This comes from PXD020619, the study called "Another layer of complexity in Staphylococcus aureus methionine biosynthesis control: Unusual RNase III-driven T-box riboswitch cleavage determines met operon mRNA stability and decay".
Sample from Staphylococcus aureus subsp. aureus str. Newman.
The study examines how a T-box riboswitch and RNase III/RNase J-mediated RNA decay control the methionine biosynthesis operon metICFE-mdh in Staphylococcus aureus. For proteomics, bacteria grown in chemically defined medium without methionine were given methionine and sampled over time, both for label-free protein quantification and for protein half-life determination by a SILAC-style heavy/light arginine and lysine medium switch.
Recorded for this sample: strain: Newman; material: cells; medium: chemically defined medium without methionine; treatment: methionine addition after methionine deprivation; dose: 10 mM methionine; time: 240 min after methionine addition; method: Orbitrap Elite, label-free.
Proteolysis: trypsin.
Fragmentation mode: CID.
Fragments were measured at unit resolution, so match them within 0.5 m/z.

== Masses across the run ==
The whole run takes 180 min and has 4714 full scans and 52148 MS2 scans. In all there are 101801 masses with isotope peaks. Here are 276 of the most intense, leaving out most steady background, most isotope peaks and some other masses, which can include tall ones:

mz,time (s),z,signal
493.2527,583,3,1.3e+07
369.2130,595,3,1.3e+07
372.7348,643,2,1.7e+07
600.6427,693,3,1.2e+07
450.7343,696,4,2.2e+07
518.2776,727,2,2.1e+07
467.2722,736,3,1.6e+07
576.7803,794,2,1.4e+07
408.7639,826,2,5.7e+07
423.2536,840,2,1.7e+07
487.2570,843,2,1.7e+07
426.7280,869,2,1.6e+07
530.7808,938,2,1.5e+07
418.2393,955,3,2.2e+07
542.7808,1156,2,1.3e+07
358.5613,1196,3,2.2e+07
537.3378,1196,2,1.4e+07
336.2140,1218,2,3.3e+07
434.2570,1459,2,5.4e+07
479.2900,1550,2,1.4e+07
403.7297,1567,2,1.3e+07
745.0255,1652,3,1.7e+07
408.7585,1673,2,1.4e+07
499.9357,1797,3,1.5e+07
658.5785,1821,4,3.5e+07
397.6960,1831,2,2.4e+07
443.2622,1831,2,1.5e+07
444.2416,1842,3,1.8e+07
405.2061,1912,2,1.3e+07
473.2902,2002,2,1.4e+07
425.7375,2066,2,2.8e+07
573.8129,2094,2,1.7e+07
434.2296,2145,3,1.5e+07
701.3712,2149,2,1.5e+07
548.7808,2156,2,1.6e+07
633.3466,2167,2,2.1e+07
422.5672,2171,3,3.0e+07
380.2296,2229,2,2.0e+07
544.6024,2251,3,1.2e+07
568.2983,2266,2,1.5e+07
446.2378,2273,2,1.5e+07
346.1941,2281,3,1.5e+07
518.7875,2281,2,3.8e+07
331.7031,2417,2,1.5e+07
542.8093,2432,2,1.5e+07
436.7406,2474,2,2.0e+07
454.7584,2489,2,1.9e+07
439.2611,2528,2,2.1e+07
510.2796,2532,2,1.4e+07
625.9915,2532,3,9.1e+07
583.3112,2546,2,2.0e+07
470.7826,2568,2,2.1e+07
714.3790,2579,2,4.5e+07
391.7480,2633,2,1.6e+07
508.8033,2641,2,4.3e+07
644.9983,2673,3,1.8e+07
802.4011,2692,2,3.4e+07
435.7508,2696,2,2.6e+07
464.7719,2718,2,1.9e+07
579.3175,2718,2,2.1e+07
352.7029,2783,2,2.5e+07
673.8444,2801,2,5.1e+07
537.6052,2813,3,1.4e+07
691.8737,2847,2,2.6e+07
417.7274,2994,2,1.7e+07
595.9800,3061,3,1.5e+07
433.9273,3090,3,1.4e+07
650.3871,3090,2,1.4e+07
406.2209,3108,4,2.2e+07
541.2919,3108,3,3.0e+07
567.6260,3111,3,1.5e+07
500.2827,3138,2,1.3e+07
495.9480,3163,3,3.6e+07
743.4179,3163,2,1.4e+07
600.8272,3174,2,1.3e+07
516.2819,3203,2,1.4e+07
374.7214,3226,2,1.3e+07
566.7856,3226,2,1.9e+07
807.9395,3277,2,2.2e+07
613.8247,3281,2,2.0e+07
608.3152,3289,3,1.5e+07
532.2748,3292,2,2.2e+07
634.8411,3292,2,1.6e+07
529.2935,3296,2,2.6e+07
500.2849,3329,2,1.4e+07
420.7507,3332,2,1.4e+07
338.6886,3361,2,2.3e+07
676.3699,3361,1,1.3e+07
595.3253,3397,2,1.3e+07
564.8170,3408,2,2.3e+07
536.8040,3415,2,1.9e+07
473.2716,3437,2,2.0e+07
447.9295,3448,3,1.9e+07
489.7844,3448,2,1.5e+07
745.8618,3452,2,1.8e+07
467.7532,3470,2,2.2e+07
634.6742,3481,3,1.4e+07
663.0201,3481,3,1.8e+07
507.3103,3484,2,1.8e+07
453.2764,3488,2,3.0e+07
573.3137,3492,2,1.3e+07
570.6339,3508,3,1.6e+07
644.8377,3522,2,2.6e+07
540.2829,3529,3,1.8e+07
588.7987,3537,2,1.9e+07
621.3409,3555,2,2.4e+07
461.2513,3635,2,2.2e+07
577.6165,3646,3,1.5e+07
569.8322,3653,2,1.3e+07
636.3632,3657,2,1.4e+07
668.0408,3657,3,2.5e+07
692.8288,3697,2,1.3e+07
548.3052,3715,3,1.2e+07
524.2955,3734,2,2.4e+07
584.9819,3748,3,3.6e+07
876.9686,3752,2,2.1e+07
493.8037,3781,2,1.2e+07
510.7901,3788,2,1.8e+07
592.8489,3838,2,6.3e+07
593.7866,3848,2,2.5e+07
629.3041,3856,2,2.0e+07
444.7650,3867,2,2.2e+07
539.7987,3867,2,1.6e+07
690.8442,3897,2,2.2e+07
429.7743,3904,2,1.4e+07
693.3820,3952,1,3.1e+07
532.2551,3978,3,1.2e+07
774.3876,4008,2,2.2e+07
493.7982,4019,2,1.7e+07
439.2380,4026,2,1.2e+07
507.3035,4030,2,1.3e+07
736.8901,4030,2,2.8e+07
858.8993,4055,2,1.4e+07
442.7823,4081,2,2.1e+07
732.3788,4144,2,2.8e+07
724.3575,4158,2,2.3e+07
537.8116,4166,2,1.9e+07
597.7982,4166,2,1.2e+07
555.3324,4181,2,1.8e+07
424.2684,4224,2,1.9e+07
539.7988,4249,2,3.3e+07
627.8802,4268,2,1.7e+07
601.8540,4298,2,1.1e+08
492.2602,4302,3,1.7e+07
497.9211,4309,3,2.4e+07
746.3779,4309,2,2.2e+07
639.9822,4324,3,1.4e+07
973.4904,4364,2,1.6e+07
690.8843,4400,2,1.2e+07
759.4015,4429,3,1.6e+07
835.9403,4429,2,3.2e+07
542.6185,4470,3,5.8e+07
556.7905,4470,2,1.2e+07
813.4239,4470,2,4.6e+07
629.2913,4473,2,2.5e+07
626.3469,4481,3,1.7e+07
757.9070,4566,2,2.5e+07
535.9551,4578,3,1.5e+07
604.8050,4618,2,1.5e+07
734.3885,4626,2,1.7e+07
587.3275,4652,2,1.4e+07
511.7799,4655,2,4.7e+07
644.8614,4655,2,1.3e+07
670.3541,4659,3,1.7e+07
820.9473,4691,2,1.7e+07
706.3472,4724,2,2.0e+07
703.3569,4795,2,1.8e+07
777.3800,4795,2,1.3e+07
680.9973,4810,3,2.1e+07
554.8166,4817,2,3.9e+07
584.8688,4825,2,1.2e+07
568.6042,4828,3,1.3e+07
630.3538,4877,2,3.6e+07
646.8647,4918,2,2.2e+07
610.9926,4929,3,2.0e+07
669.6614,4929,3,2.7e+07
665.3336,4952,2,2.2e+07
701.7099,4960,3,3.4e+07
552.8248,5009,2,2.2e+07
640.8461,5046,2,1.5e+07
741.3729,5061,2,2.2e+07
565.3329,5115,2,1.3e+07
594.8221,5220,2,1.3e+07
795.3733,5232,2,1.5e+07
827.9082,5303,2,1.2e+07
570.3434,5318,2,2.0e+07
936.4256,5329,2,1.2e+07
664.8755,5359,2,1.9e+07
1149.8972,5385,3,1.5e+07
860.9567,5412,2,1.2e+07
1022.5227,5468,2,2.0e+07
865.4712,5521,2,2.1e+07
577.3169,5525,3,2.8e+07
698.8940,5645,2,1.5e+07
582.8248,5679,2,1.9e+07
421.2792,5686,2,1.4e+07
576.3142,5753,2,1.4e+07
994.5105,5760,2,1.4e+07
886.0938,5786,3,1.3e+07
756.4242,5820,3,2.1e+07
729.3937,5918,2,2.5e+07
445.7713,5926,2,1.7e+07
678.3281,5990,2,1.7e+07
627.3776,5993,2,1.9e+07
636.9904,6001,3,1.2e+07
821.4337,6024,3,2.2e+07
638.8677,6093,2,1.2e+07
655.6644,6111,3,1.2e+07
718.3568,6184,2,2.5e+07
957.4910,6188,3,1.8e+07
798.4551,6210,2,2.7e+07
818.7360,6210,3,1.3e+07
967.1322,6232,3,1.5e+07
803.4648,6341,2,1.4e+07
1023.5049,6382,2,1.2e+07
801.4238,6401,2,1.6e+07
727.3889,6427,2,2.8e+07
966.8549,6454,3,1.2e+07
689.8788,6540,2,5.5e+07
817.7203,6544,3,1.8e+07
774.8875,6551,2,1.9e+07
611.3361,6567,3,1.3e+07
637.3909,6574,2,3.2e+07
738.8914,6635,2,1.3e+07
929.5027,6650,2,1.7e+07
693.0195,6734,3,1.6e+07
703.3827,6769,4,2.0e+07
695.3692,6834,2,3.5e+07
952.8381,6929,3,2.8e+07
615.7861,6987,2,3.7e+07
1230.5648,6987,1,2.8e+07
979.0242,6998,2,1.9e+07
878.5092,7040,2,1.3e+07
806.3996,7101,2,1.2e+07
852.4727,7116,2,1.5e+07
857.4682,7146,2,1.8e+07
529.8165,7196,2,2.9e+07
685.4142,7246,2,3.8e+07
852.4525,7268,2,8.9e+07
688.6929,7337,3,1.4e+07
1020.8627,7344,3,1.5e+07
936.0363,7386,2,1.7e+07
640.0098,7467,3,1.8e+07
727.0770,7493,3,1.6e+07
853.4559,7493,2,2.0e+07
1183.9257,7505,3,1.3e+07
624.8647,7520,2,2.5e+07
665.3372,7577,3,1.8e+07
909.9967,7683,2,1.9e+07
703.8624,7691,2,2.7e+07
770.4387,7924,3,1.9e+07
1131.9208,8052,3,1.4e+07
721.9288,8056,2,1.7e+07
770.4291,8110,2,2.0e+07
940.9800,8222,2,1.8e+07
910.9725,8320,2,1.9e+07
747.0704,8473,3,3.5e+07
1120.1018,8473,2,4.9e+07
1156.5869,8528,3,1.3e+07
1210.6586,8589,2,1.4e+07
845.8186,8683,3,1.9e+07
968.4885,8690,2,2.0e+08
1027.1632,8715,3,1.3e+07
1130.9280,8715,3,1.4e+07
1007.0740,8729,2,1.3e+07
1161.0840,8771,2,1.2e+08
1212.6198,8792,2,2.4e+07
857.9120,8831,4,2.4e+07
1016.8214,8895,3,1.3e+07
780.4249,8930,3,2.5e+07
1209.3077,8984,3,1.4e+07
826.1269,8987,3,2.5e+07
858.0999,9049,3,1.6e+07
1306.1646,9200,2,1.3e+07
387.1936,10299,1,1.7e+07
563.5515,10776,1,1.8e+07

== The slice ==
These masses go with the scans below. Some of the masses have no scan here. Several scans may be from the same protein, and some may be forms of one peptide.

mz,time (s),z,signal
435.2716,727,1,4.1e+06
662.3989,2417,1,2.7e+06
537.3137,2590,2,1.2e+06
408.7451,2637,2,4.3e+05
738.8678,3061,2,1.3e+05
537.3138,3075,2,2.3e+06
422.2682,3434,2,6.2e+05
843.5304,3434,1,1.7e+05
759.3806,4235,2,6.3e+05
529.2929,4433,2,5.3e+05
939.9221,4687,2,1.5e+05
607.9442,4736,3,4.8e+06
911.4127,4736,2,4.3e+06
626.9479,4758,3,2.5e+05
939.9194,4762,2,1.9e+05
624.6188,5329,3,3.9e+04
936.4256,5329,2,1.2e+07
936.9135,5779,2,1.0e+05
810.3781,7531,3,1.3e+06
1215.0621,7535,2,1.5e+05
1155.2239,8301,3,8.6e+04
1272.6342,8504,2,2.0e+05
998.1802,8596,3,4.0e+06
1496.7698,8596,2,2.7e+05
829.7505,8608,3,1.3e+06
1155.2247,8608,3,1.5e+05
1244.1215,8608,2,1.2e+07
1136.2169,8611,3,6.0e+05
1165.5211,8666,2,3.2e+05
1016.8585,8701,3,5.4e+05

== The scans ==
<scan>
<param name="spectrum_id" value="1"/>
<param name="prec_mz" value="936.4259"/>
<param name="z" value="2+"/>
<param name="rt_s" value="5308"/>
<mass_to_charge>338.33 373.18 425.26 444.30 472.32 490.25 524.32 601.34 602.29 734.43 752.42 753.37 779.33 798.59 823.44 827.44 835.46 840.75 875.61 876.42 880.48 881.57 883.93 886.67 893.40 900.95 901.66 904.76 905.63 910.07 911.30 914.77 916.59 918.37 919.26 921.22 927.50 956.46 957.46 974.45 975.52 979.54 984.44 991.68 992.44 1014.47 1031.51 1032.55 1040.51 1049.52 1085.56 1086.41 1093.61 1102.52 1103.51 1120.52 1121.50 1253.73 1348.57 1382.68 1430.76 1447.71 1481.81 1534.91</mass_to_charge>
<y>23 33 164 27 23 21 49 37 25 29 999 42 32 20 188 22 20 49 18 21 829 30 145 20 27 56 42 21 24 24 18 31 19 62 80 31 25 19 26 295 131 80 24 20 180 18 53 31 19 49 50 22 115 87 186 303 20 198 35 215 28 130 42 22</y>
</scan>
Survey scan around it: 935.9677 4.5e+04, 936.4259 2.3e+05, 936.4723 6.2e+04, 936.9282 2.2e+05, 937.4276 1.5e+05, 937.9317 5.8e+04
Sequence: EFNVEC(cam)NVGAPMVSYR
Est. probability: 0.99
Matched peaks: y2 (338.33) | y3 (425.26) | y4 (524.32) | y6 (752.42) | y7 (823.44) | y8 (880.48) | y9 (979.54) | y10 (1093.61) | y11 (1253.73) | y12 (1382.68) | y13 (1481.81) | b4 (490.25) | b6 (779.33) | b7 (893.40) | b8 (992.44) | b9 (1049.52) | b10 (1120.52) | b12 (1348.57) | b13 (1447.71) | y6-H2O (734.43) | b3-H2O (373.18) | b4-H2O (472.32) | b5-H2O (601.34) | b7-NH3 (876.42) | b8-H2O (974.45) | b9-H2O (1031.51) | b10-H2O (1102.52) | b10-NH3 (1103.51) | b13-NH3 (1430.76) | p-H2O++ (927.50) | y6 isotope (753.37) | y8 isotope (881.57) | b8-H2O isotope (975.52) | b10 isotope (1121.50)

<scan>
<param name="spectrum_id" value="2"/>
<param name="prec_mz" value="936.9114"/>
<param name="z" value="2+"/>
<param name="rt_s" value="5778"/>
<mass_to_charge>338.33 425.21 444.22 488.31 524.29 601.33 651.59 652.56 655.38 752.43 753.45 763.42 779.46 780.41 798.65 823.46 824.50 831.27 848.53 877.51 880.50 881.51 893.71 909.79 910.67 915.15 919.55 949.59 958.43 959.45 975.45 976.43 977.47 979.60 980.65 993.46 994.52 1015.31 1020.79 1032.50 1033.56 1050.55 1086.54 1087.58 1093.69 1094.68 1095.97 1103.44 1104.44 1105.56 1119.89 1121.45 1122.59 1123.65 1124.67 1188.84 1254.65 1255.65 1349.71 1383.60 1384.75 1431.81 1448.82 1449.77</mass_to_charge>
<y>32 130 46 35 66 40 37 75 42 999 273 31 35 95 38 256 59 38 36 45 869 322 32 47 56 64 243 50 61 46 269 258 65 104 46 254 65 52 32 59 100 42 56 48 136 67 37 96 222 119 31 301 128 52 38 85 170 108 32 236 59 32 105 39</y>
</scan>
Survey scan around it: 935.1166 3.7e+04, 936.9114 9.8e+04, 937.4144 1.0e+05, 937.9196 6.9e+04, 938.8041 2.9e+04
Compared with scan 1, the neutral mass is about 0.97 Da heavier. Recurring here: scan 1's b6, y2, y3, y4, y6, y7, y8 and y9.
Sequence: EFNVEC(cam)N(deam)VGAPMVSYR
Est. probability: 0.85
Matched peaks: y2 (338.33) | y3 (425.21) | y4 (524.29) | y5 (655.38) | y6 (752.43) | y7 (823.46) | y8 (880.50) | y9 (979.60) | y11 (1254.65) | y12 (1383.60) | b6 (779.46) | b8 (993.46) | b9 (1050.55) | b10 (1121.45) | b12 (1349.71) | b13 (1448.82) | b5-H2O (601.33) | b8-H2O (975.45) | b9-H2O (1032.50) | b9-NH3 (1033.56) | b10-H2O (1103.44) | b10-NH3 (1104.44) | y6 isotope (753.45) | y7 isotope (824.50) | y8 isotope (881.51) | y9 isotope (980.65) | b8 isotope (994.52) | b10-NH3 isotope (1105.56) | b10 isotope (1122.59) | y11 isotope (1255.65) | y12 isotope (1384.75) | b13 isotope (1449.77)

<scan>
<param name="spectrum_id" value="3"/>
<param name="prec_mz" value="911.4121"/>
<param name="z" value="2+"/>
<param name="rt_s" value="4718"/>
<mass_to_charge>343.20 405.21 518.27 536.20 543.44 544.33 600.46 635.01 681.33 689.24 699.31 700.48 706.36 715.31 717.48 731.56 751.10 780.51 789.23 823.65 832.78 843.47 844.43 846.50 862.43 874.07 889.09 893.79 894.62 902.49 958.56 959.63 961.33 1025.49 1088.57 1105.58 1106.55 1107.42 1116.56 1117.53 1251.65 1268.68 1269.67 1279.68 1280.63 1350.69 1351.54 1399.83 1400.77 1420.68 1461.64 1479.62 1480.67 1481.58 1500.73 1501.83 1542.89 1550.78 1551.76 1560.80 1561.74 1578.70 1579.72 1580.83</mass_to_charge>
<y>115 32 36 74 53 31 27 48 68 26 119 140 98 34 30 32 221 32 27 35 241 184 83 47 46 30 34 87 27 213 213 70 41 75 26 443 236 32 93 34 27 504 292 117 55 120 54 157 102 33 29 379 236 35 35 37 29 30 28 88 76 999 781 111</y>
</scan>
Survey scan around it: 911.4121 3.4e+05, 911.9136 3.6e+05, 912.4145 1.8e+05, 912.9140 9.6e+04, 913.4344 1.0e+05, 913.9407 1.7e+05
Sequence: GTYTMYFDHYAEVPK
Est. probability: 0.99
Matched peaks: y3 (343.20) | y5 (543.44) | y6 (706.36) | y7 (843.47) | y8 (958.56) | y9 (1105.58) | y10 (1268.68) | y10++ (635.01) | y11 (1399.83) | y11++ (700.48) | y12 (1500.73) | y12++ (751.10) | y13++ (832.78) | b6 (717.48) | b9 (1116.56) | b10 (1279.68) | b11 (1350.69) | b12 (1479.62) | b13 (1578.70) | b4-H2O (405.21) | b5-H2O (536.20) | b6-H2O (699.31) | b7-H2O (846.50) | b12-H2O (1461.64) | b13-H2O (1560.80) | a13 (1550.78) | p-H2O++ (902.49) | y7 isotope (844.43) | y8 isotope (959.63) | y9 isotope (1106.55) | b9 isotope (1117.53) | y10 isotope (1269.67) | b10 isotope (1280.63) | b11 isotope (1351.54) | y11 isotope (1400.77) | b12 isotope (1480.67) | y12 isotope (1501.83) | b13 isotope (1579.72)

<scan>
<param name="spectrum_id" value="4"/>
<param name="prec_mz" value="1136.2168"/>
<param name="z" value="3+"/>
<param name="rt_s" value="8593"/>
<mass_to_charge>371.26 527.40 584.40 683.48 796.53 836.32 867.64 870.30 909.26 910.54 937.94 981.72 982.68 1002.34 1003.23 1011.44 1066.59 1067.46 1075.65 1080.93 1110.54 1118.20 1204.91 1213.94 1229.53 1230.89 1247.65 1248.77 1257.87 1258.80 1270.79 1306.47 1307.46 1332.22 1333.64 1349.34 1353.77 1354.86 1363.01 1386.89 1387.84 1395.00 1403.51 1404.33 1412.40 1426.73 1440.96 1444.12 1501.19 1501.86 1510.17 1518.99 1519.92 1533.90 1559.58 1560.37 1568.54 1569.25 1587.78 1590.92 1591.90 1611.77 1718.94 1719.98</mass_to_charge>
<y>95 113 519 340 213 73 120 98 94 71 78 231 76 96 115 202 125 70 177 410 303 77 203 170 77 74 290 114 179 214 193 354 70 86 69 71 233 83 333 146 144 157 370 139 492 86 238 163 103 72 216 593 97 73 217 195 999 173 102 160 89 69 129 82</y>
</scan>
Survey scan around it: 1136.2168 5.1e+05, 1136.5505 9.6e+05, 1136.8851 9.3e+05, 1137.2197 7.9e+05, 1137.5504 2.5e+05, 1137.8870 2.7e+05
Sequence: GQYGDVHIEFTPNETGAGFEFENAIVGGVVPR
Est. probability: 0.99
Matched peaks: y3 (371.26) | y5 (527.40) | y6 (584.40) | y7 (683.48) | y8 (796.53) | y9 (867.64) | y10 (981.72) | y11 (1110.54) | y12 (1257.87) | y13 (1386.89) | y14 (1533.90) | y15 (1590.92) | y17 (1718.94) | y18++ (910.54) | y21++ (1080.93) | y27++ (1444.12) | y28++ (1501.19) | y30++ (1611.77) | b11 (1247.65) | b14 (1587.78) | b17++ (909.26) | b19++ (1011.44) | b20++ (1075.65) | b22++ (1213.94) | b23++ (1270.79) | b24++ (1306.47) | b25++ (1363.01) | b26++ (1412.40) | b27++ (1440.96) | b29++ (1518.99) | b30++ (1568.54) | b11-H2O (1229.53) | b20-H2O++ (1066.59) | b25-H2O++ (1353.77) | y23++ or b22-H2O++ (1204.91) | y10 isotope (982.68) | b11 isotope (1248.77) | y13 isotope (1387.84) | y15 isotope (1591.90) | y17 isotope (1719.98)

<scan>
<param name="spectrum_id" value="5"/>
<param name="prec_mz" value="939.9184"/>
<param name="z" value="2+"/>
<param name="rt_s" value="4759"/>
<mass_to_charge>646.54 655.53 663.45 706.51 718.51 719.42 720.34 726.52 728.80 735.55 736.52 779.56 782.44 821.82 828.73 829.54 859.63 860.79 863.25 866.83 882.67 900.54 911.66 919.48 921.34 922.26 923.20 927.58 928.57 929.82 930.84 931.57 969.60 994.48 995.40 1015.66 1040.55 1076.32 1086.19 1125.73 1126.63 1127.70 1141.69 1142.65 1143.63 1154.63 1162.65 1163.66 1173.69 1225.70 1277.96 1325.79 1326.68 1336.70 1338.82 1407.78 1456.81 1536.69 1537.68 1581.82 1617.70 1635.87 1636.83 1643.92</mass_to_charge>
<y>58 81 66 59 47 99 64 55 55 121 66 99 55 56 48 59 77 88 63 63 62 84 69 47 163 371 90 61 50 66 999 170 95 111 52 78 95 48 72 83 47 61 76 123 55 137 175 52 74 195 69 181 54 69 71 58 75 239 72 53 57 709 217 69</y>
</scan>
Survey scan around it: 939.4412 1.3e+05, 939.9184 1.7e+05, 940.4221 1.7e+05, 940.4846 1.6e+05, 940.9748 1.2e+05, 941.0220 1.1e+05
Against scan 3, the neutral mass is about 57.01 Da heavier. The peaks in common include that scan's y6. Moved by the same mass: scan 3's b9 to 1173.69, b10 to 1336.70, b11 to 1407.78, b12 to 1536.69, b13 to 1635.87.
Sequence: GTYTMYFDH(cam)YAEVPK
Est. probability: 0.85
Matched peaks: y6 (706.51) | y7 (900.54) | y8 (1015.66) | y9 (1162.65) | y10 (1325.79) | y10++ (663.45) | y11 (1456.81) | y12++ (779.56) | y14++ (911.66) | b9 (1173.69) | b10 (1336.70) | b11 (1407.78) | b12 (1536.69) | b13 (1635.87) | b13-H2O (1617.70) | p-H2O++ (930.84) | y9 isotope (1163.66) | y10 isotope (1326.68) | b12 isotope (1537.68) | b13 isotope (1636.83)

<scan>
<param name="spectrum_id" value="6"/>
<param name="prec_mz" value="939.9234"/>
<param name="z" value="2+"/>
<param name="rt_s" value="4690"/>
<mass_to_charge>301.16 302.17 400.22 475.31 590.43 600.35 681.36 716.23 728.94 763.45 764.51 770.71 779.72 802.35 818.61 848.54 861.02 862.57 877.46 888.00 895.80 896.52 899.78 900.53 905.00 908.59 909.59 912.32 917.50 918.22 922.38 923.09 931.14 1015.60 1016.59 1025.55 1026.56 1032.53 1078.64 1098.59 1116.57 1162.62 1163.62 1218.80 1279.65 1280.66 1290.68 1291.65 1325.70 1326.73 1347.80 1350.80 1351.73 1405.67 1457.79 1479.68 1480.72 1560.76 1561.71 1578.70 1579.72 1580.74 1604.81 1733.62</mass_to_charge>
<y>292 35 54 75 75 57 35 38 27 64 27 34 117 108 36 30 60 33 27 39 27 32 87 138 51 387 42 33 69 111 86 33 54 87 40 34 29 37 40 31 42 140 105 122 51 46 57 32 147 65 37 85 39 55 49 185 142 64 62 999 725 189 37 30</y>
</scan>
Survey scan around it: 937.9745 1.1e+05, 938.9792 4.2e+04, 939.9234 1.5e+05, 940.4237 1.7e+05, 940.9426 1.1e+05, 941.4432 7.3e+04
Sequence: no confident match

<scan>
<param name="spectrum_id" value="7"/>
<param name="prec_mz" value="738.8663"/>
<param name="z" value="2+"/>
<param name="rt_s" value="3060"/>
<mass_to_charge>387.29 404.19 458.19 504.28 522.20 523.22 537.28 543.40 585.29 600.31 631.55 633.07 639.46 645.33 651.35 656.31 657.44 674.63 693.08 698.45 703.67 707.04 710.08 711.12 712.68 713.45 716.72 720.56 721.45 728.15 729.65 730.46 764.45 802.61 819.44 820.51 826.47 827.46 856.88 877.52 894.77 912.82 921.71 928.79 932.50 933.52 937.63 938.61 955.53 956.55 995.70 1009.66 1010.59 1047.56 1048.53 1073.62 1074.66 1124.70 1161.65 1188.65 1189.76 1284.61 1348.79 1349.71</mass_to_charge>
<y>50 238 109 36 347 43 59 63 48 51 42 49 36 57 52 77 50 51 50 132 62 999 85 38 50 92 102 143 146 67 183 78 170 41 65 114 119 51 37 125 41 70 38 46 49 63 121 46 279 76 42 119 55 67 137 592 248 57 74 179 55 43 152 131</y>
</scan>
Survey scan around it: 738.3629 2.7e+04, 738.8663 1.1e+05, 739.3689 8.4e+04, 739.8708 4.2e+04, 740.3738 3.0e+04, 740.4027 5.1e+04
Sequence: KC(cam)DPVILEPM(ox)MK
Est. probability: 0.55
Other possibilities: KC(cam)DPVILEPMM(ox)K 0.45
These differ only in where the modification sits.
Matched peaks (top candidate): y4 (522.20) | y5 (651.35) | y6 (764.45) | y7 (877.52) | y9 (1073.62) | y9++ (537.28) | y10 (1188.65) | y11 (1348.79) | b3 (404.19) | b5 (600.31) | b6 (713.45) | b7 (826.47) | b8 (955.53) | y4-H2O (504.28) | b3-NH3 (387.29) | b8-H2O (937.63) | y4 isotope (523.22) | b7 isotope (827.46) | b8 isotope (956.55) | y9 isotope (1074.66) | y10 isotope (1189.76) | y11 isotope (1349.71)

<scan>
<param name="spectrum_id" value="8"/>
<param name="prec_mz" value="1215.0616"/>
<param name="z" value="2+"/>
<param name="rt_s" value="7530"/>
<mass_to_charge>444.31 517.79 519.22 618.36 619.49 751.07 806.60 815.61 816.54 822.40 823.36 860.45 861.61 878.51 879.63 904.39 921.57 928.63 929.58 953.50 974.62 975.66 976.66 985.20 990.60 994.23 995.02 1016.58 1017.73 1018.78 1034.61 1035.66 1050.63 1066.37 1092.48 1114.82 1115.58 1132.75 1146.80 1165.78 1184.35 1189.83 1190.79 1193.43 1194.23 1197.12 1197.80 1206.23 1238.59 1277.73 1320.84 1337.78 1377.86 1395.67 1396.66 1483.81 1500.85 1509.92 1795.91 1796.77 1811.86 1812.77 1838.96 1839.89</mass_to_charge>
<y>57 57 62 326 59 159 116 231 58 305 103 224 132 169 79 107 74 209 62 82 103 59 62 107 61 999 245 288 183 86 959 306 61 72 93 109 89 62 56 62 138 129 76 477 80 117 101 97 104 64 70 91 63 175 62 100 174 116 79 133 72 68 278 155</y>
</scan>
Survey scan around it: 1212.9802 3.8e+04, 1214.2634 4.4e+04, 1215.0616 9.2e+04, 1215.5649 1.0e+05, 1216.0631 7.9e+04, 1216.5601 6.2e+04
Sequence: VTIEMPEEYMGDIMGDVTSRR
Est. probability: 0.99
Matched peaks: y4 (519.22) | y5 (618.36) | y8 (921.57) | y9 (1034.61) | y12 (1337.78) | y13 (1500.85) | y13++ (751.07) | y14++ (815.61) | y16++ (928.63) | y17++ (994.23) | y20++ (1165.78) | b9 (1092.48) | b12 (1395.67) | b16 (1811.86) | y8-NH3 (904.39) | y9-H2O (1016.58) | y10-NH3 (1132.75) | y12-NH3 (1320.84) | y13-NH3 (1483.81) | y14-H2O++ (806.60) | y16-NH3 (1838.96) | y17-H2O++ (985.20) | p-H2O++ (1206.23) | y5 isotope (619.49) | y9-H2O isotope (1017.73) | y9 isotope (1035.66) | b12 isotope (1396.66) | b16 isotope (1812.77) | y16-NH3 isotope (1839.89)

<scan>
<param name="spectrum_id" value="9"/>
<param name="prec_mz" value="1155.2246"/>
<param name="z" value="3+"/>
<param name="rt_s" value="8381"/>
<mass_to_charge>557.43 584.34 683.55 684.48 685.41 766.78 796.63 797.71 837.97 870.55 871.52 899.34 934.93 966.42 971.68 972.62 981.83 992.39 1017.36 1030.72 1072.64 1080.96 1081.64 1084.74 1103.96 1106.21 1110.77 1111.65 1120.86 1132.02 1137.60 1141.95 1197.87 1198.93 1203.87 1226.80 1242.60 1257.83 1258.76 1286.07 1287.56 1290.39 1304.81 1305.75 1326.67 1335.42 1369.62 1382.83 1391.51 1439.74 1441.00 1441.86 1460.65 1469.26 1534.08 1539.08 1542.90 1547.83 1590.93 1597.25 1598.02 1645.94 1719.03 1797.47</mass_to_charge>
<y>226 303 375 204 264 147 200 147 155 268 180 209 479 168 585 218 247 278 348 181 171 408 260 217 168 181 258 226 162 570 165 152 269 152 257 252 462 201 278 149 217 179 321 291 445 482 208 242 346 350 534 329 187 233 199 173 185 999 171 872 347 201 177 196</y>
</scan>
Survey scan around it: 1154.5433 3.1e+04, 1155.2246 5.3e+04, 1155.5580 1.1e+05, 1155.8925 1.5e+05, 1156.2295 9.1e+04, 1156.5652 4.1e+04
Sequence: (cam)-GQYGDVHIEFTPNETGAGFEFENAIVGGVVPR
Est. probability: 0.20
Other possibilities: GQYGDVH(cam)IEFTPNETGAGFEFENAIVGGVVPR 0.10; GQYGDVHIE(cam)FTPNETGAGFEFENAIVGGVVPR 0.05
These differ only in where the modification sits.
Matched peaks (top candidate): y6 (584.34) | y7 (683.55) | y8 (796.63) | y10 (981.83) | y11 (1110.77) | y12 (1257.83) | y14 (1534.08) | y15 (1590.93) | y17 (1719.03) | y21++ (1080.96) | b11 (1304.81) | b20++ (1103.96) | b25++ (1391.51) | b26++ (1441.00) | b27++ (1469.26) | b19-H2O++ (1030.72) | b23-H2O++ (1290.39) | b18++ or y19-H2O++ (966.42) | y7 isotope (684.48) | y11 isotope (1111.65) | b11 isotope (1305.75)

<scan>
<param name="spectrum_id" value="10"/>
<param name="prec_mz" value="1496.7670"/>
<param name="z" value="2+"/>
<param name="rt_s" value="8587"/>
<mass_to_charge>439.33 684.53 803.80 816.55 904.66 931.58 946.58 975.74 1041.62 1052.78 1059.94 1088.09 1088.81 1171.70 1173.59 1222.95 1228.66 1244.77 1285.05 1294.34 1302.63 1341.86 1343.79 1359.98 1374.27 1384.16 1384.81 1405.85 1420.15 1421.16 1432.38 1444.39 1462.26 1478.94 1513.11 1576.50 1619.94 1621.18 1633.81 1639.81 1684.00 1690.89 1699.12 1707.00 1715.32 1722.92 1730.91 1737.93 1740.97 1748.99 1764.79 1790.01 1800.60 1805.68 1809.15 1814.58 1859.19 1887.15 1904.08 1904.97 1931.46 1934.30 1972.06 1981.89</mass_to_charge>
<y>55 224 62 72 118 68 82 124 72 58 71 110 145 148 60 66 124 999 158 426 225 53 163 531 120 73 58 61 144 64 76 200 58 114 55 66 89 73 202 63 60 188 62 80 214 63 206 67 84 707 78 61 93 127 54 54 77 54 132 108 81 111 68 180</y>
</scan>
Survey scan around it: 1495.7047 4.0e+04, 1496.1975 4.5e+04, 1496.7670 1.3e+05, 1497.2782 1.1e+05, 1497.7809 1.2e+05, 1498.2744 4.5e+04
Sequence: EYIPSVEAGLKDAMEN(deam)GVLAGYPLIDVK
Est. probability: 0.99
Matched peaks: y6 (684.53) | y8 (904.66) | y9 (975.74) | y10 (1088.81) | y12 (1244.77) | y13 (1359.98) | y15 (1619.94) | y16 (1690.89) | y18 (1934.30) | y20++ (1052.78) | y21++ (1088.09) | y25++ (1294.34) | y27++ (1432.38) | b9 (946.58) | b12 (1302.63) | b15 (1633.81) | b16 (1748.99) | b26++ (1374.27) | b10-H2O (1041.62) | b16-H2O (1730.91) | b18-H2O (1887.15) | b17 or y17 (1805.68)

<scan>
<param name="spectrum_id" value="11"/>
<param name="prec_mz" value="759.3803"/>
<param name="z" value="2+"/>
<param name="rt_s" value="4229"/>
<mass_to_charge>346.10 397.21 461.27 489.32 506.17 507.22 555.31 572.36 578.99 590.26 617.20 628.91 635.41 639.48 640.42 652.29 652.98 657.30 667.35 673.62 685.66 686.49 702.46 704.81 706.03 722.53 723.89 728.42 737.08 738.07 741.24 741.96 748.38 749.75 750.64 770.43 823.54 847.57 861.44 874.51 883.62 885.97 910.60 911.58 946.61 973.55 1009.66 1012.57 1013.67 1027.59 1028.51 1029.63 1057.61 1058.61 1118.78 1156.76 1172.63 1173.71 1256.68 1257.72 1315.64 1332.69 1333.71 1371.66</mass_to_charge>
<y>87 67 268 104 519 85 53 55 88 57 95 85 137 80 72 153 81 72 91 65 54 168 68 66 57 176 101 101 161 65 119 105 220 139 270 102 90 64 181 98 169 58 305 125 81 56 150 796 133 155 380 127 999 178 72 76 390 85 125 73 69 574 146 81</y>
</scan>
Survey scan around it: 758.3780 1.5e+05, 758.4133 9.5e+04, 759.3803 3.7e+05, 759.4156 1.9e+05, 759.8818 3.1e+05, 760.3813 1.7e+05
Sequence: (cam)-KC(cam)DPVILEPMMK
Est. probability: 0.60
Other possibilities: K(cam)C(cam)DPVILEPMMK 0.30
These differ only in where the modification sits.
Matched peaks (top candidate): y4 (506.17) | y5 (635.41) | y6 (748.38) | y7 (861.44) | y9 (1057.61) | y10 (1172.63) | y11 (1332.69) | b2 (346.10) | b3 (461.27) | b5 (657.30) | b6 (770.43) | b7 (883.62) | b8 (1012.57) | b9++ (555.31) | b11 (1371.66) | b11++ (686.49) | y4-NH3 (489.32) | y11-NH3 (1315.64) | b5-H2O (639.48) | p-H2O++ (750.64) | y4 isotope (507.22) | b8 isotope (1013.67) | y9 isotope (1058.61) | y10 isotope (1173.71) | y11 isotope (1333.71)

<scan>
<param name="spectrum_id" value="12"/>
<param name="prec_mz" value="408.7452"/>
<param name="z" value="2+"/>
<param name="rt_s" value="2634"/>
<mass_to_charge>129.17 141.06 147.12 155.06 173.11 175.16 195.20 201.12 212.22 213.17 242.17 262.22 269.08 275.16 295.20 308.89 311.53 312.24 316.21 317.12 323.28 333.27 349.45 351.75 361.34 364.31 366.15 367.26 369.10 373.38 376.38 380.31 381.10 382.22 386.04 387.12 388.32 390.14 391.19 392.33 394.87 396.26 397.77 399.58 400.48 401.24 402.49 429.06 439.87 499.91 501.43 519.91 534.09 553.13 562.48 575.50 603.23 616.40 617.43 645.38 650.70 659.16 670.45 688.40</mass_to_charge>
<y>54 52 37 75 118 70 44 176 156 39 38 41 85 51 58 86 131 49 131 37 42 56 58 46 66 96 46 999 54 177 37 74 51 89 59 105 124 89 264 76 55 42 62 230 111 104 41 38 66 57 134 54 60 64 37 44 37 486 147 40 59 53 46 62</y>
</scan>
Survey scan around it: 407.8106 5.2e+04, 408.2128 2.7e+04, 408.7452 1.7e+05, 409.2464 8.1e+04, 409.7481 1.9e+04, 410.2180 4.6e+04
Sequence: AEDIIKK
Est. probability: 0.98
Matched peaks: y1 (147.12) | y2 (275.16) | y3 (388.32) | y4 (501.43) | y5 (616.40) | y5++ (308.89) | y6++ (373.38) | b2 (201.12) | b3 (316.21) | b6 (670.45) | y1-H2O (129.17) | a2 (173.11) | p-H2O++ (399.58) | y5 isotope (617.43)

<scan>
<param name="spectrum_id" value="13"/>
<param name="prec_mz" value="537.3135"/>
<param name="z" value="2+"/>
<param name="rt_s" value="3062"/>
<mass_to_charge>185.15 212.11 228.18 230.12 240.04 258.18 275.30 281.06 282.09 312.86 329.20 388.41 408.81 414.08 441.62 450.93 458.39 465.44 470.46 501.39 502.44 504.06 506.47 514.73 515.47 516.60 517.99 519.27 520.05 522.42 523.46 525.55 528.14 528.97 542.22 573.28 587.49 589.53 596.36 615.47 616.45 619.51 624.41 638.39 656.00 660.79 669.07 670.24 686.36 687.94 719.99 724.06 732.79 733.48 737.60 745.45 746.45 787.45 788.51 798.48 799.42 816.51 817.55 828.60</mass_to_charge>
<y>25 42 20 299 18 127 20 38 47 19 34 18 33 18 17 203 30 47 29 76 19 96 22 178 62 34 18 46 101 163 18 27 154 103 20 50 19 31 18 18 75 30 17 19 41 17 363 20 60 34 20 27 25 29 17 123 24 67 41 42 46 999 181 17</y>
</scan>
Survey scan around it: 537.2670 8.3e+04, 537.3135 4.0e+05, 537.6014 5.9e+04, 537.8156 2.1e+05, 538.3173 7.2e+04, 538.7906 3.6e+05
Against scan 12, the neutral mass is about 257.14 Da heavier. Shared peaks include scan 12's y4 and y5. Shifted by that mass: that scan's b2 to 458.39 (b4 here), b3 to 573.28 (b5 here).
Sequence: (cam)-SIAEDIIKK
Est. probability: 0.80
Matched peaks: y4 (501.39) | y5 (616.45) | y6 (745.45) | y7 (816.51) | y7++ (408.81) | y8++ (465.44) | b2 (258.18) | b3 (329.20) | b4 (458.39) | b5 (573.28) | b6 (686.36) | b7 (799.42) | y7-H2O (798.48) | a2 (230.12) | p-H2O++ (528.14) | y4 isotope (502.44) | y6 isotope (746.45) | y7 isotope (817.55)

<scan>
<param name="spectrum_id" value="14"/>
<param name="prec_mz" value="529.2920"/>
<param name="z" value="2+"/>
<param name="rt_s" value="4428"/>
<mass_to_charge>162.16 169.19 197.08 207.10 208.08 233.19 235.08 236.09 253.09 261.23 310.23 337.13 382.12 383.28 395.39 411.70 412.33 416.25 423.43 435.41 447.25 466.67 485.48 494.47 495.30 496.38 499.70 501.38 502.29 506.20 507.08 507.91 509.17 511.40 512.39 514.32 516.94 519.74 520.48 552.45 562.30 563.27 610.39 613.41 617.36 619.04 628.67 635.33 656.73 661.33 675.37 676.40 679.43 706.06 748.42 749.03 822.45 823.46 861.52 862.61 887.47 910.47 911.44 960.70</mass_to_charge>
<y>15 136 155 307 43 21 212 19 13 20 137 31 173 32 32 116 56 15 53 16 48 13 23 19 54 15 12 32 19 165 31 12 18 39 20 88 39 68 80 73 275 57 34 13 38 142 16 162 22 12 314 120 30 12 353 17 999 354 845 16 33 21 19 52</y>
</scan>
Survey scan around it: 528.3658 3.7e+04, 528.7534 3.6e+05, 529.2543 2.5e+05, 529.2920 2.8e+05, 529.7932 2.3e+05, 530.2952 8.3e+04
Sequence: PVILEPMMK
Est. probability: 0.99
Matched peaks: y4 (506.20) | y5 (635.33) | y6 (748.42) | y7 (861.52) | y8 (960.70) | b2 (197.08) | b3 (310.23) | b4 (423.43) | b5 (552.45) | y2-NH3 (261.23) | y5-H2O (617.36) | a2 (169.19) | a4 (395.39) | p-H2O++ (520.48) | y4 isotope (507.08) | y7 isotope (862.61)

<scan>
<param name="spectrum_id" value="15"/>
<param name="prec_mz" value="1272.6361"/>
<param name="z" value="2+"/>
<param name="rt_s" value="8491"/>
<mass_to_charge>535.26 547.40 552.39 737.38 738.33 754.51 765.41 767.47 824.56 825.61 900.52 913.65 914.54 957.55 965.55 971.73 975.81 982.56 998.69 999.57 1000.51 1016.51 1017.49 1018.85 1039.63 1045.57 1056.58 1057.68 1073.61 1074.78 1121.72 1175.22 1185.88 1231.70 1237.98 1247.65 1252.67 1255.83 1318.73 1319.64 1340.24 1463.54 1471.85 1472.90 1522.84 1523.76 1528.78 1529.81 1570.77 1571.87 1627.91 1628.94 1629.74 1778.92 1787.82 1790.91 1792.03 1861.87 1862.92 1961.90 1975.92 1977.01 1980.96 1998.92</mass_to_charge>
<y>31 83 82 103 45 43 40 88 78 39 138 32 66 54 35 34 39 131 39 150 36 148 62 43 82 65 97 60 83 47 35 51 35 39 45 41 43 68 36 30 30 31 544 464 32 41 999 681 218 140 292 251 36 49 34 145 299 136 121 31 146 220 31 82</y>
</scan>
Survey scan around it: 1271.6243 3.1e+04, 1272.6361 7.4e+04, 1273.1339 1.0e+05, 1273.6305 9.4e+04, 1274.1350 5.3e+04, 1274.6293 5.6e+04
Sequence: GNAQVVNAYVPLSEM(cam)FGYATSLR
Est. probability: 0.45
Other possibilities: GNAQVVNAYVPLSE(cam)MFGYATSLR 0.25
These differ only in where the modification sits.
Matched peaks (top candidate): y5 (547.40) | y7 (767.47) | y8 (914.54) | y10 (1231.70) | y11 (1318.73) | y13 (1528.78) | y14 (1627.91) | y15 (1790.91) | y16 (1861.87) | y17 (1975.92) | b8 (754.51) | b10 (1016.51) | b6-NH3 (552.39) | b8-NH3 (737.38) | b9-NH3 (900.52) | b10-NH3 (999.57) | b18-NH3 (1980.96) | b8-NH3 isotope (738.33) | b10-NH3 isotope (1000.51) | b10 isotope (1017.49) | y11 isotope (1319.64) | y13 isotope (1529.81) | y14 isotope (1628.94) | y16 isotope (1862.92) | y17 isotope (1977.01)

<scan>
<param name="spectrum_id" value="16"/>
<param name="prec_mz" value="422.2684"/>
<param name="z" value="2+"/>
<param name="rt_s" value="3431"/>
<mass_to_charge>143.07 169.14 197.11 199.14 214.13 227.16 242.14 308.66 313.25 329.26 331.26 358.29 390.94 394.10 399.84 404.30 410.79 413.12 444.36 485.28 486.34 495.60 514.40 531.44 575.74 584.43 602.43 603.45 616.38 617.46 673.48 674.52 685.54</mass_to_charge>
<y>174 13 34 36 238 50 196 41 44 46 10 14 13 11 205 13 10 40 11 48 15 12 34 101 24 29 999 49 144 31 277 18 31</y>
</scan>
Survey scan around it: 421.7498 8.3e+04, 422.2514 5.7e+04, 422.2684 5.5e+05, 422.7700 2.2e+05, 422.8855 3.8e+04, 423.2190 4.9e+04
Sequence: (cam)-IAASLALK
Est. probability: 0.85
Matched peaks: y3 (331.26) | y5 (531.44) | y6 (602.43) | y7 (673.48) | b2 (242.14) | y5-NH3 (514.40) | a1 (143.07) | a2 (214.13) | a5 (485.28) | y6 isotope (603.45) | y7 isotope (674.52)

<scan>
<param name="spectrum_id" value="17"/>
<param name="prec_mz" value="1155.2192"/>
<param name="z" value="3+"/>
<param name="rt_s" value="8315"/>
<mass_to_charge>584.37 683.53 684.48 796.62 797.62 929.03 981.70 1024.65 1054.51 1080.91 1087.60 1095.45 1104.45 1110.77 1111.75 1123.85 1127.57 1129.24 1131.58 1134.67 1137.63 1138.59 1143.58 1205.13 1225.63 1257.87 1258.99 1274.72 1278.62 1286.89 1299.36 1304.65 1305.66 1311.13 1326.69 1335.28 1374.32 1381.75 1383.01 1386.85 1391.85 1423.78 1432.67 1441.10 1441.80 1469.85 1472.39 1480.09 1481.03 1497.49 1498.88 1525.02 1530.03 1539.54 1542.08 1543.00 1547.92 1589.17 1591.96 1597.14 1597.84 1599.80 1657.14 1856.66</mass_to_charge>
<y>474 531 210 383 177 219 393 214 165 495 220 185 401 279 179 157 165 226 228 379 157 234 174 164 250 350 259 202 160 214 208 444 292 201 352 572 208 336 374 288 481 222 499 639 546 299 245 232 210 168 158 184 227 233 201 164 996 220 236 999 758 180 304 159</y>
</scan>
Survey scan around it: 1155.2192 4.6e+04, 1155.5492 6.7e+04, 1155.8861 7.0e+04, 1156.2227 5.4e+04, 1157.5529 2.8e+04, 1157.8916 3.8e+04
Sequence: GQYGDVH(cam)IEFTPNETGAGFEFENAIVGGVVPR
Est. probability: 0.15
Other possibilities: (cam)-GQYGDVHIEFTPNETGAGFEFENAIVGGVVPR 0.15
These differ only in where the modification sits.
Matched peaks (top candidate): y6 (584.37) | y7 (683.53) | y8 (796.62) | y10 (981.70) | y11 (1110.77) | y12 (1257.87) | y13 (1386.85) | y21++ (1080.91) | y27++ (1472.39) | y28++ (1530.03) | b11 (1304.65) | b20++ (1104.45) | b23++ (1299.36) | b26++ (1441.10) | b30++ (1597.14) | y7 isotope (684.48) | y8 isotope (797.62) | y11 isotope (1111.75) | y12 isotope (1258.99) | b11 isotope (1305.66)

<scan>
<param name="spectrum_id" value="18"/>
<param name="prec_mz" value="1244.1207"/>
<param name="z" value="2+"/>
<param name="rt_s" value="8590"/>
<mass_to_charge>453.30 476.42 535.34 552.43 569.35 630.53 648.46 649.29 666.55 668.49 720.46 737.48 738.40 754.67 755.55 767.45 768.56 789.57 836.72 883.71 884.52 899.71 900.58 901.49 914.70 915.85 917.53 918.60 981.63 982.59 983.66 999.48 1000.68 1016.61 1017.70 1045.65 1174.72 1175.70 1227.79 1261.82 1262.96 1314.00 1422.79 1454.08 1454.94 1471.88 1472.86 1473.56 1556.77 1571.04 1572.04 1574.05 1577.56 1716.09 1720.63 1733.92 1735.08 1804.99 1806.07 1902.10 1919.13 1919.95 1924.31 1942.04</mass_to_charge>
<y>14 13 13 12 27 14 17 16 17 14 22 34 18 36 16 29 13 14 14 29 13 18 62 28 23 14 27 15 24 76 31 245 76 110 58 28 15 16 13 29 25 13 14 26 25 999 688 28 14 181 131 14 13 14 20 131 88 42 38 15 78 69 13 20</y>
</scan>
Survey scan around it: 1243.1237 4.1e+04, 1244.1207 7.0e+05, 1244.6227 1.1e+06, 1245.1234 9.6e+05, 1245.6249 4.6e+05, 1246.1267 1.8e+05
Sequence: GNAQVVNAYVPLSEMFGYATSLR
Est. probability: 0.99
Matched peaks: y4 (476.42) | y7 (767.45) | y8 (914.70) | y9 (1045.65) | y10 (1174.72) | y11 (1261.82) | y13 (1471.88) | y14 (1571.04) | y15 (1733.92) | y16 (1804.99) | y17 (1919.13) | b6 (569.35) | b8 (754.67) | b9 (917.53) | b10 (1016.61) | b8-NH3 (737.48) | b9-NH3 (900.58) | b10-NH3 (999.48) | b8-NH3 isotope (738.40) | b8 isotope (755.55) | y7 isotope (768.56) | b9-NH3 isotope (901.49) | y8 isotope (915.85) | b9 isotope (918.60) | b10 isotope (1017.70) | y11 isotope (1262.96) | y13 isotope (1472.86) | y14 isotope (1572.04) | y15 isotope (1735.08) | y16 isotope (1806.07) | y17 isotope (1919.95)

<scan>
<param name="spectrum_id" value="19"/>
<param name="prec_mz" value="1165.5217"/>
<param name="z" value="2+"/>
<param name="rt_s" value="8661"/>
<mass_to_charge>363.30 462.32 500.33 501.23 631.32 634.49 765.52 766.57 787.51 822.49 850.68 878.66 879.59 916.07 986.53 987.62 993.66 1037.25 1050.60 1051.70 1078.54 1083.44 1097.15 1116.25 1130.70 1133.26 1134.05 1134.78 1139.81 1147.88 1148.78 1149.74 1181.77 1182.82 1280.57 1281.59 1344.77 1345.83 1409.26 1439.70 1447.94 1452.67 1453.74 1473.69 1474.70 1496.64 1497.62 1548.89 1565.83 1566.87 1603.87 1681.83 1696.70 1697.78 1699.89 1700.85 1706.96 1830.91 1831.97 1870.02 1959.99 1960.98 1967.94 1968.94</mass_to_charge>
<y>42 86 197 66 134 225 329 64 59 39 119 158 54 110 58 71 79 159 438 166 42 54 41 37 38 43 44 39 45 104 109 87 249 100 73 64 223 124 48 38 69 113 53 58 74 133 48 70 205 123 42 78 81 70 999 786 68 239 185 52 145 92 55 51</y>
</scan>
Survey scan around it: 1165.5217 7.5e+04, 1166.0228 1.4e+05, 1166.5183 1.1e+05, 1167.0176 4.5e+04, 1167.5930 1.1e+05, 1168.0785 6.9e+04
Sequence: (cam)-VTIEMPEEYMGDIMGDVTSR
Est. probability: 0.70
Matched peaks: y3 (363.30) | y4 (462.32) | y6 (634.49) | y7 (765.52) | y8 (878.66) | y9 (993.66) | y10 (1050.60) | y11 (1181.77) | y12 (1344.77) | y13 (1473.69) | y15 (1699.89) | y15++ (850.68) | y16 (1830.91) | y16++ (916.07) | y17 (1959.99) | y18++ (1037.25) | b4 (500.33) | b5 (631.32) | b8 (986.53) | b10 (1280.57) | b12 (1452.67) | b13 (1565.83) | b17 (1967.94) | y15-H2O (1681.83) | b4 isotope (501.23) | y7 isotope (766.57) | y8 isotope (879.59) | y10 isotope (1051.70) | y11 isotope (1182.82) | b10 isotope (1281.59) | y12 isotope (1345.83) | b12 isotope (1453.74) | b13 isotope (1566.87) | y15 isotope (1700.85) | y16 isotope (1831.97) | y17 isotope (1960.98) | b17 isotope (1968.94)

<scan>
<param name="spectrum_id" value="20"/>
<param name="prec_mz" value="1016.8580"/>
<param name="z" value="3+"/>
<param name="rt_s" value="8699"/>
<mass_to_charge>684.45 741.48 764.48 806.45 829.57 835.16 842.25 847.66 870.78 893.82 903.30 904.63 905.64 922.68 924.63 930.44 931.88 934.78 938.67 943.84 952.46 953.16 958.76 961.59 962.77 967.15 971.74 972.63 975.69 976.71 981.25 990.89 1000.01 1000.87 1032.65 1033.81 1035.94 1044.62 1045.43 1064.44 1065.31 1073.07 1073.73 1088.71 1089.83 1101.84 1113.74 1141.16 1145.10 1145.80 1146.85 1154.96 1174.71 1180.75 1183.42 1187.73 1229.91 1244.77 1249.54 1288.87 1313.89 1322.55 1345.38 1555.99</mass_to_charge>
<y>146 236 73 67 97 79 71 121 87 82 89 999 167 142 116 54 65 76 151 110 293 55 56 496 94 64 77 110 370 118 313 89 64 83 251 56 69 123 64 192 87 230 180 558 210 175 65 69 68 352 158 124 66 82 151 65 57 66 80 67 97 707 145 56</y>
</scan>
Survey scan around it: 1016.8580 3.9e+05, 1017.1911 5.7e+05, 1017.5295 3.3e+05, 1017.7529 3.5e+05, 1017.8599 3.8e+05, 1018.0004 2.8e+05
Sequence: EYIPSVE(cam)AGLKDAMENGVLAGYPLIDVK
Est. probability: 0.10
Other possibilities: EYIPSVEAGLK(cam)DAMENGVLAGYPLIDVK 0.05; EYIPSVEAGLKDAM(cam)ENGVLAGYPLIDVK 0.05
These differ only in where the modification sits.
Matched peaks (top candidate): y6 (684.45) | y7 (847.66) | y8 (904.63) | y9 (975.69) | y10 (1088.71) | y11 (1187.73) | y18++ (967.15) | y22++ (1180.75) | y25++ (1322.55) | b18++ (981.25) | b20++ (1073.07) | b21++ (1101.84) | b22++ (1183.42) | y7-H2O (829.57) | b17-H2O++ (922.68) | y17++ or b16++ (903.30) | y8 isotope (905.64) | y9 isotope (976.71) | y10 isotope (1089.83)

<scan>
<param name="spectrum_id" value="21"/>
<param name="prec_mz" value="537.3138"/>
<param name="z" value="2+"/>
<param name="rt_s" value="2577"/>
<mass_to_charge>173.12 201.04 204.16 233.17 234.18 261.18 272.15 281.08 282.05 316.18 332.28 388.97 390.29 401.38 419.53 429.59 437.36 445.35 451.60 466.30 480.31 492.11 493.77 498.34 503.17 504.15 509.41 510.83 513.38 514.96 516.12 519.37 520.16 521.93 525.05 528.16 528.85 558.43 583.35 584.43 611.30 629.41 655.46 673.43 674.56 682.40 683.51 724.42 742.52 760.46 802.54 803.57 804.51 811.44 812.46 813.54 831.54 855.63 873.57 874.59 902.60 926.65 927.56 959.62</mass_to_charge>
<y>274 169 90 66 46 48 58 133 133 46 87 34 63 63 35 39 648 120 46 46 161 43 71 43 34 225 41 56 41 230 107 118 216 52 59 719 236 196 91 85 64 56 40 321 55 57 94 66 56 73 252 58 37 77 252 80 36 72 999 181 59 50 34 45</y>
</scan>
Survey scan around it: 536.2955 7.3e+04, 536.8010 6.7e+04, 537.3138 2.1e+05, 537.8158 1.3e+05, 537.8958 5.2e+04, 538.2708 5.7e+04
Against scan 12, this peptide measures about 257.14 Da heavier. Shifted by that mass, divided by the ion's charge: scan 12's b6 to 927.56 (b8 here), y5 to 873.57 (y7 here), y5++ to 437.36 (y7++ here).
Sequence: SIAEDIIK(cam)K
Est. probability: 0.70
Other possibilities: SIAEDIIKK(cam) 0.05
These differ only in where the modification sits.
Matched peaks (top candidate): y2 (332.28) | y3 (445.35) | y4 (558.43) | y5 (673.43) | y6 (802.54) | y7 (873.57) | y7++ (437.36) | b2 (201.04) | b3 (272.15) | b4 (401.38) | b6 (629.41) | b7 (742.52) | b8 (927.56) | y5-H2O (655.46) | b5-H2O (498.34) | b6-H2O (611.30) | b7-H2O (724.42) | a2 (173.12) | p-H2O++ (528.16) | y5 isotope (674.56) | y6 isotope (803.57) | y7 isotope (874.59)

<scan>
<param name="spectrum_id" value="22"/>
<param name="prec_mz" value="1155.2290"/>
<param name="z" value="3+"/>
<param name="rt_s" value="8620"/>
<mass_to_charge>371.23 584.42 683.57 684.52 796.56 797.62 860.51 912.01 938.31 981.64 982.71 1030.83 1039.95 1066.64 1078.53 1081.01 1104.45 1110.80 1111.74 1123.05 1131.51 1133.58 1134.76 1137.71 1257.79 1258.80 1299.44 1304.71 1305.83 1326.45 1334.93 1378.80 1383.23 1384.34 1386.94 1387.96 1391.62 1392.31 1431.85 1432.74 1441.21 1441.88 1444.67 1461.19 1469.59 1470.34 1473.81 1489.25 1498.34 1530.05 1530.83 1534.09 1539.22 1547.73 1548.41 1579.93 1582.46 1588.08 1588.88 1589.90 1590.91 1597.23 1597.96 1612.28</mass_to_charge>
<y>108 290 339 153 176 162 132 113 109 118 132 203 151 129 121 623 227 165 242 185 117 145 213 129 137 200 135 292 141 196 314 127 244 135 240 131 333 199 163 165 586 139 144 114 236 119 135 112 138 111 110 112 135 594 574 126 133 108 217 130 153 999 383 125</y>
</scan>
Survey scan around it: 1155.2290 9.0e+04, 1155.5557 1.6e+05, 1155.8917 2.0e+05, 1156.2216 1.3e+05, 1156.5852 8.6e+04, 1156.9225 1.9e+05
Sequence: (cam)-GQYGDVHIEFTPNETGAGFEFENAIVGGVVPR
Est. probability: 0.45
Other possibilities: GQYGDVH(cam)IEFTPNETGAGFEFENAIVGGVVPR 0.20; GQYGD(cam)VHIEFTPNETGAGFEFENAIVGGVVPR 0.05; GQYGDVHIE(cam)FTPNETGAGFEFENAIVGGVVPR 0.05
These differ only in where the modification sits.
Matched peaks (top candidate): y3 (371.23) | y6 (584.42) | y7 (683.57) | y8 (796.56) | y10 (981.64) | y11 (1110.80) | y12 (1257.79) | y13 (1386.94) | y15 (1590.91) | y21++ (1081.01) | y22++ (1131.51) | y29++ (1530.05) | b11 (1304.71) | b23++ (1299.44) | b24++ (1334.93) | b25++ (1391.62) | b27++ (1469.59) | b30++ (1597.23) | b26-H2O++ (1431.85) | b30-H2O++ (1588.08) | y7 isotope (684.52) | b11 isotope (1305.83) | y13 isotope (1387.96)

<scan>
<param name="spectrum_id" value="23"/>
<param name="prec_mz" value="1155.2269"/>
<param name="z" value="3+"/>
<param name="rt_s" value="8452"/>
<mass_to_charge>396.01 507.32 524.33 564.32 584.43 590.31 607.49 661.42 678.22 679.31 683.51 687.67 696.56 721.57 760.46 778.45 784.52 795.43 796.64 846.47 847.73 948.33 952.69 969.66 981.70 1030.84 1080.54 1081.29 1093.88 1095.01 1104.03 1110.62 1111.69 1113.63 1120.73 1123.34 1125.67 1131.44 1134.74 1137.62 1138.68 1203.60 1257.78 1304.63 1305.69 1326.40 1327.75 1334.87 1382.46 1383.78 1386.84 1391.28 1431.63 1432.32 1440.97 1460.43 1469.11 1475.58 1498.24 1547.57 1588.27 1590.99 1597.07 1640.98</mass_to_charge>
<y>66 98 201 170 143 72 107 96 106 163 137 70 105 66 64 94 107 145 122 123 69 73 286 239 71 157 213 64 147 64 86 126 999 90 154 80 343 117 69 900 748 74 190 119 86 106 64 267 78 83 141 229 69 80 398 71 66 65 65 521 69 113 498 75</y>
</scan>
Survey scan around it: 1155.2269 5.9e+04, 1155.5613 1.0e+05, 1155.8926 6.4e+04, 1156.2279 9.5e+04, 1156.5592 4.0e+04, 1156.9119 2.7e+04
Sequence: (cam)-GQYGDVHIEFTPNETGAGFEFENAIVGGVVPR
Est. probability: 0.15
Other possibilities: GQYGDVH(cam)IEFTPNETGAGFEFENAIVGGVVPR 0.10
These differ only in where the modification sits.
Matched peaks (top candidate): y6 (584.43) | y7 (683.51) | y10 (981.70) | y11 (1110.62) | y12 (1257.78) | y13 (1386.84) | y15 (1590.99) | y21++ (1080.54) | y22++ (1131.44) | b10 (1203.60) | b11 (1304.63) | b20++ (1104.03) | b24++ (1334.87) | b25++ (1391.28) | b26++ (1440.97) | b27++ (1469.11) | b29++ (1547.57) | b30++ (1597.07) | b12-H2O (1383.78) | b26-H2O++ (1431.63) | b27-H2O++ (1460.43) | b11 isotope (1305.69)

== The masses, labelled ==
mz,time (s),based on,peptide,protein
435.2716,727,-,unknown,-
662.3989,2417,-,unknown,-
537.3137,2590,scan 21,SIAEDIIK(cam)K (uncertain),"fusA, if the peptide is right"
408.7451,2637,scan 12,AEDIIKK,fusA
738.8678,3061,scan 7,KC(cam)DPVILEPM(ox)MK (site uncertain),fusA
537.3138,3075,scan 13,(cam)-SIAEDIIKK (uncertain),"fusA, if the peptide is right"
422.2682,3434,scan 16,(cam)-IAASLALK,fusA
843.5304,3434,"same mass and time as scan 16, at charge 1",(cam)-IAASLALK,fusA
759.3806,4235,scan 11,(cam)-KC(cam)DPVILEPMMK (site uncertain),fusA
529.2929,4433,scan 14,PVILEPMMK,fusA
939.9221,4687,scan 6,unknown,-
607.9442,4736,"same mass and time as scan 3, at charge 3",GTYTMYFDHYAEVPK,fusA
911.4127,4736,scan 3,GTYTMYFDHYAEVPK,fusA
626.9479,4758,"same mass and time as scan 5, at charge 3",GTYTMYFDH(cam)YAEVPK,fusA
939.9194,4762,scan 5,GTYTMYFDH(cam)YAEVPK,fusA
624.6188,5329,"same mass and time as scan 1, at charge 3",EFNVEC(cam)NVGAPMVSYR,fusA
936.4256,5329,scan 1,EFNVEC(cam)NVGAPMVSYR,fusA
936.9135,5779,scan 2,EFNVEC(cam)N(deam)VGAPMVSYR,fusA
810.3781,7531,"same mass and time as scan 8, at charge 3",VTIEMPEEYMGDIMGDVTSRR,fusA
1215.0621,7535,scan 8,VTIEMPEEYMGDIMGDVTSRR,fusA
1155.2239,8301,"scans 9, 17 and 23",(cam)-GQYGDVHIEFTPNETGAGFEFENAIVGGVVPR (only a guess),"fusA, if the peptide is right"
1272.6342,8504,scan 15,GNAQVVNAYVPLSEM(cam)FGYATSLR (only a guess),"fusA, if the peptide is right"
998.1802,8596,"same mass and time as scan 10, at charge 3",EYIPSVEAGLKDAMEN(deam)GVLAGYPLIDVK,fusA
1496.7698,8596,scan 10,EYIPSVEAGLKDAMEN(deam)GVLAGYPLIDVK,fusA
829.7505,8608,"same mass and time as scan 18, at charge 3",GNAQVVNAYVPLSEMFGYATSLR,fusA
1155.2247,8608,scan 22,(cam)-GQYGDVHIEFTPNETGAGFEFENAIVGGVVPR (only a guess),"fusA, if the peptide is right"
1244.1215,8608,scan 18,GNAQVVNAYVPLSEMFGYATSLR,fusA
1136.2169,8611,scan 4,GQYGDVHIEFTPNETGAGFEFENAIVGGVVPR,fusA
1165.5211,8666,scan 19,(cam)-VTIEMPEEYMGDIMGDVTSR (uncertain),"fusA, if the peptide is right"
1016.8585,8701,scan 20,EYIPSVE(cam)AGLKDAMENGVLAGYPLIDVK (only a guess),"fusA, if the peptide is right"

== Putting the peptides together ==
- Scans 1, 2, 3, 4, 5, 7, 8, 10, 11, 12, 14, 16 and 18: 10 peptides of Elongation factor G (fusA, P68790). These scans cover residues 468-483, 504-563, 583-590, 595-627, 637-659, 666-680 and 683-689 of its 693 residues. Scans 9, 13, 15, 17, 19, 20, 21, 22 and 23 may belong here too.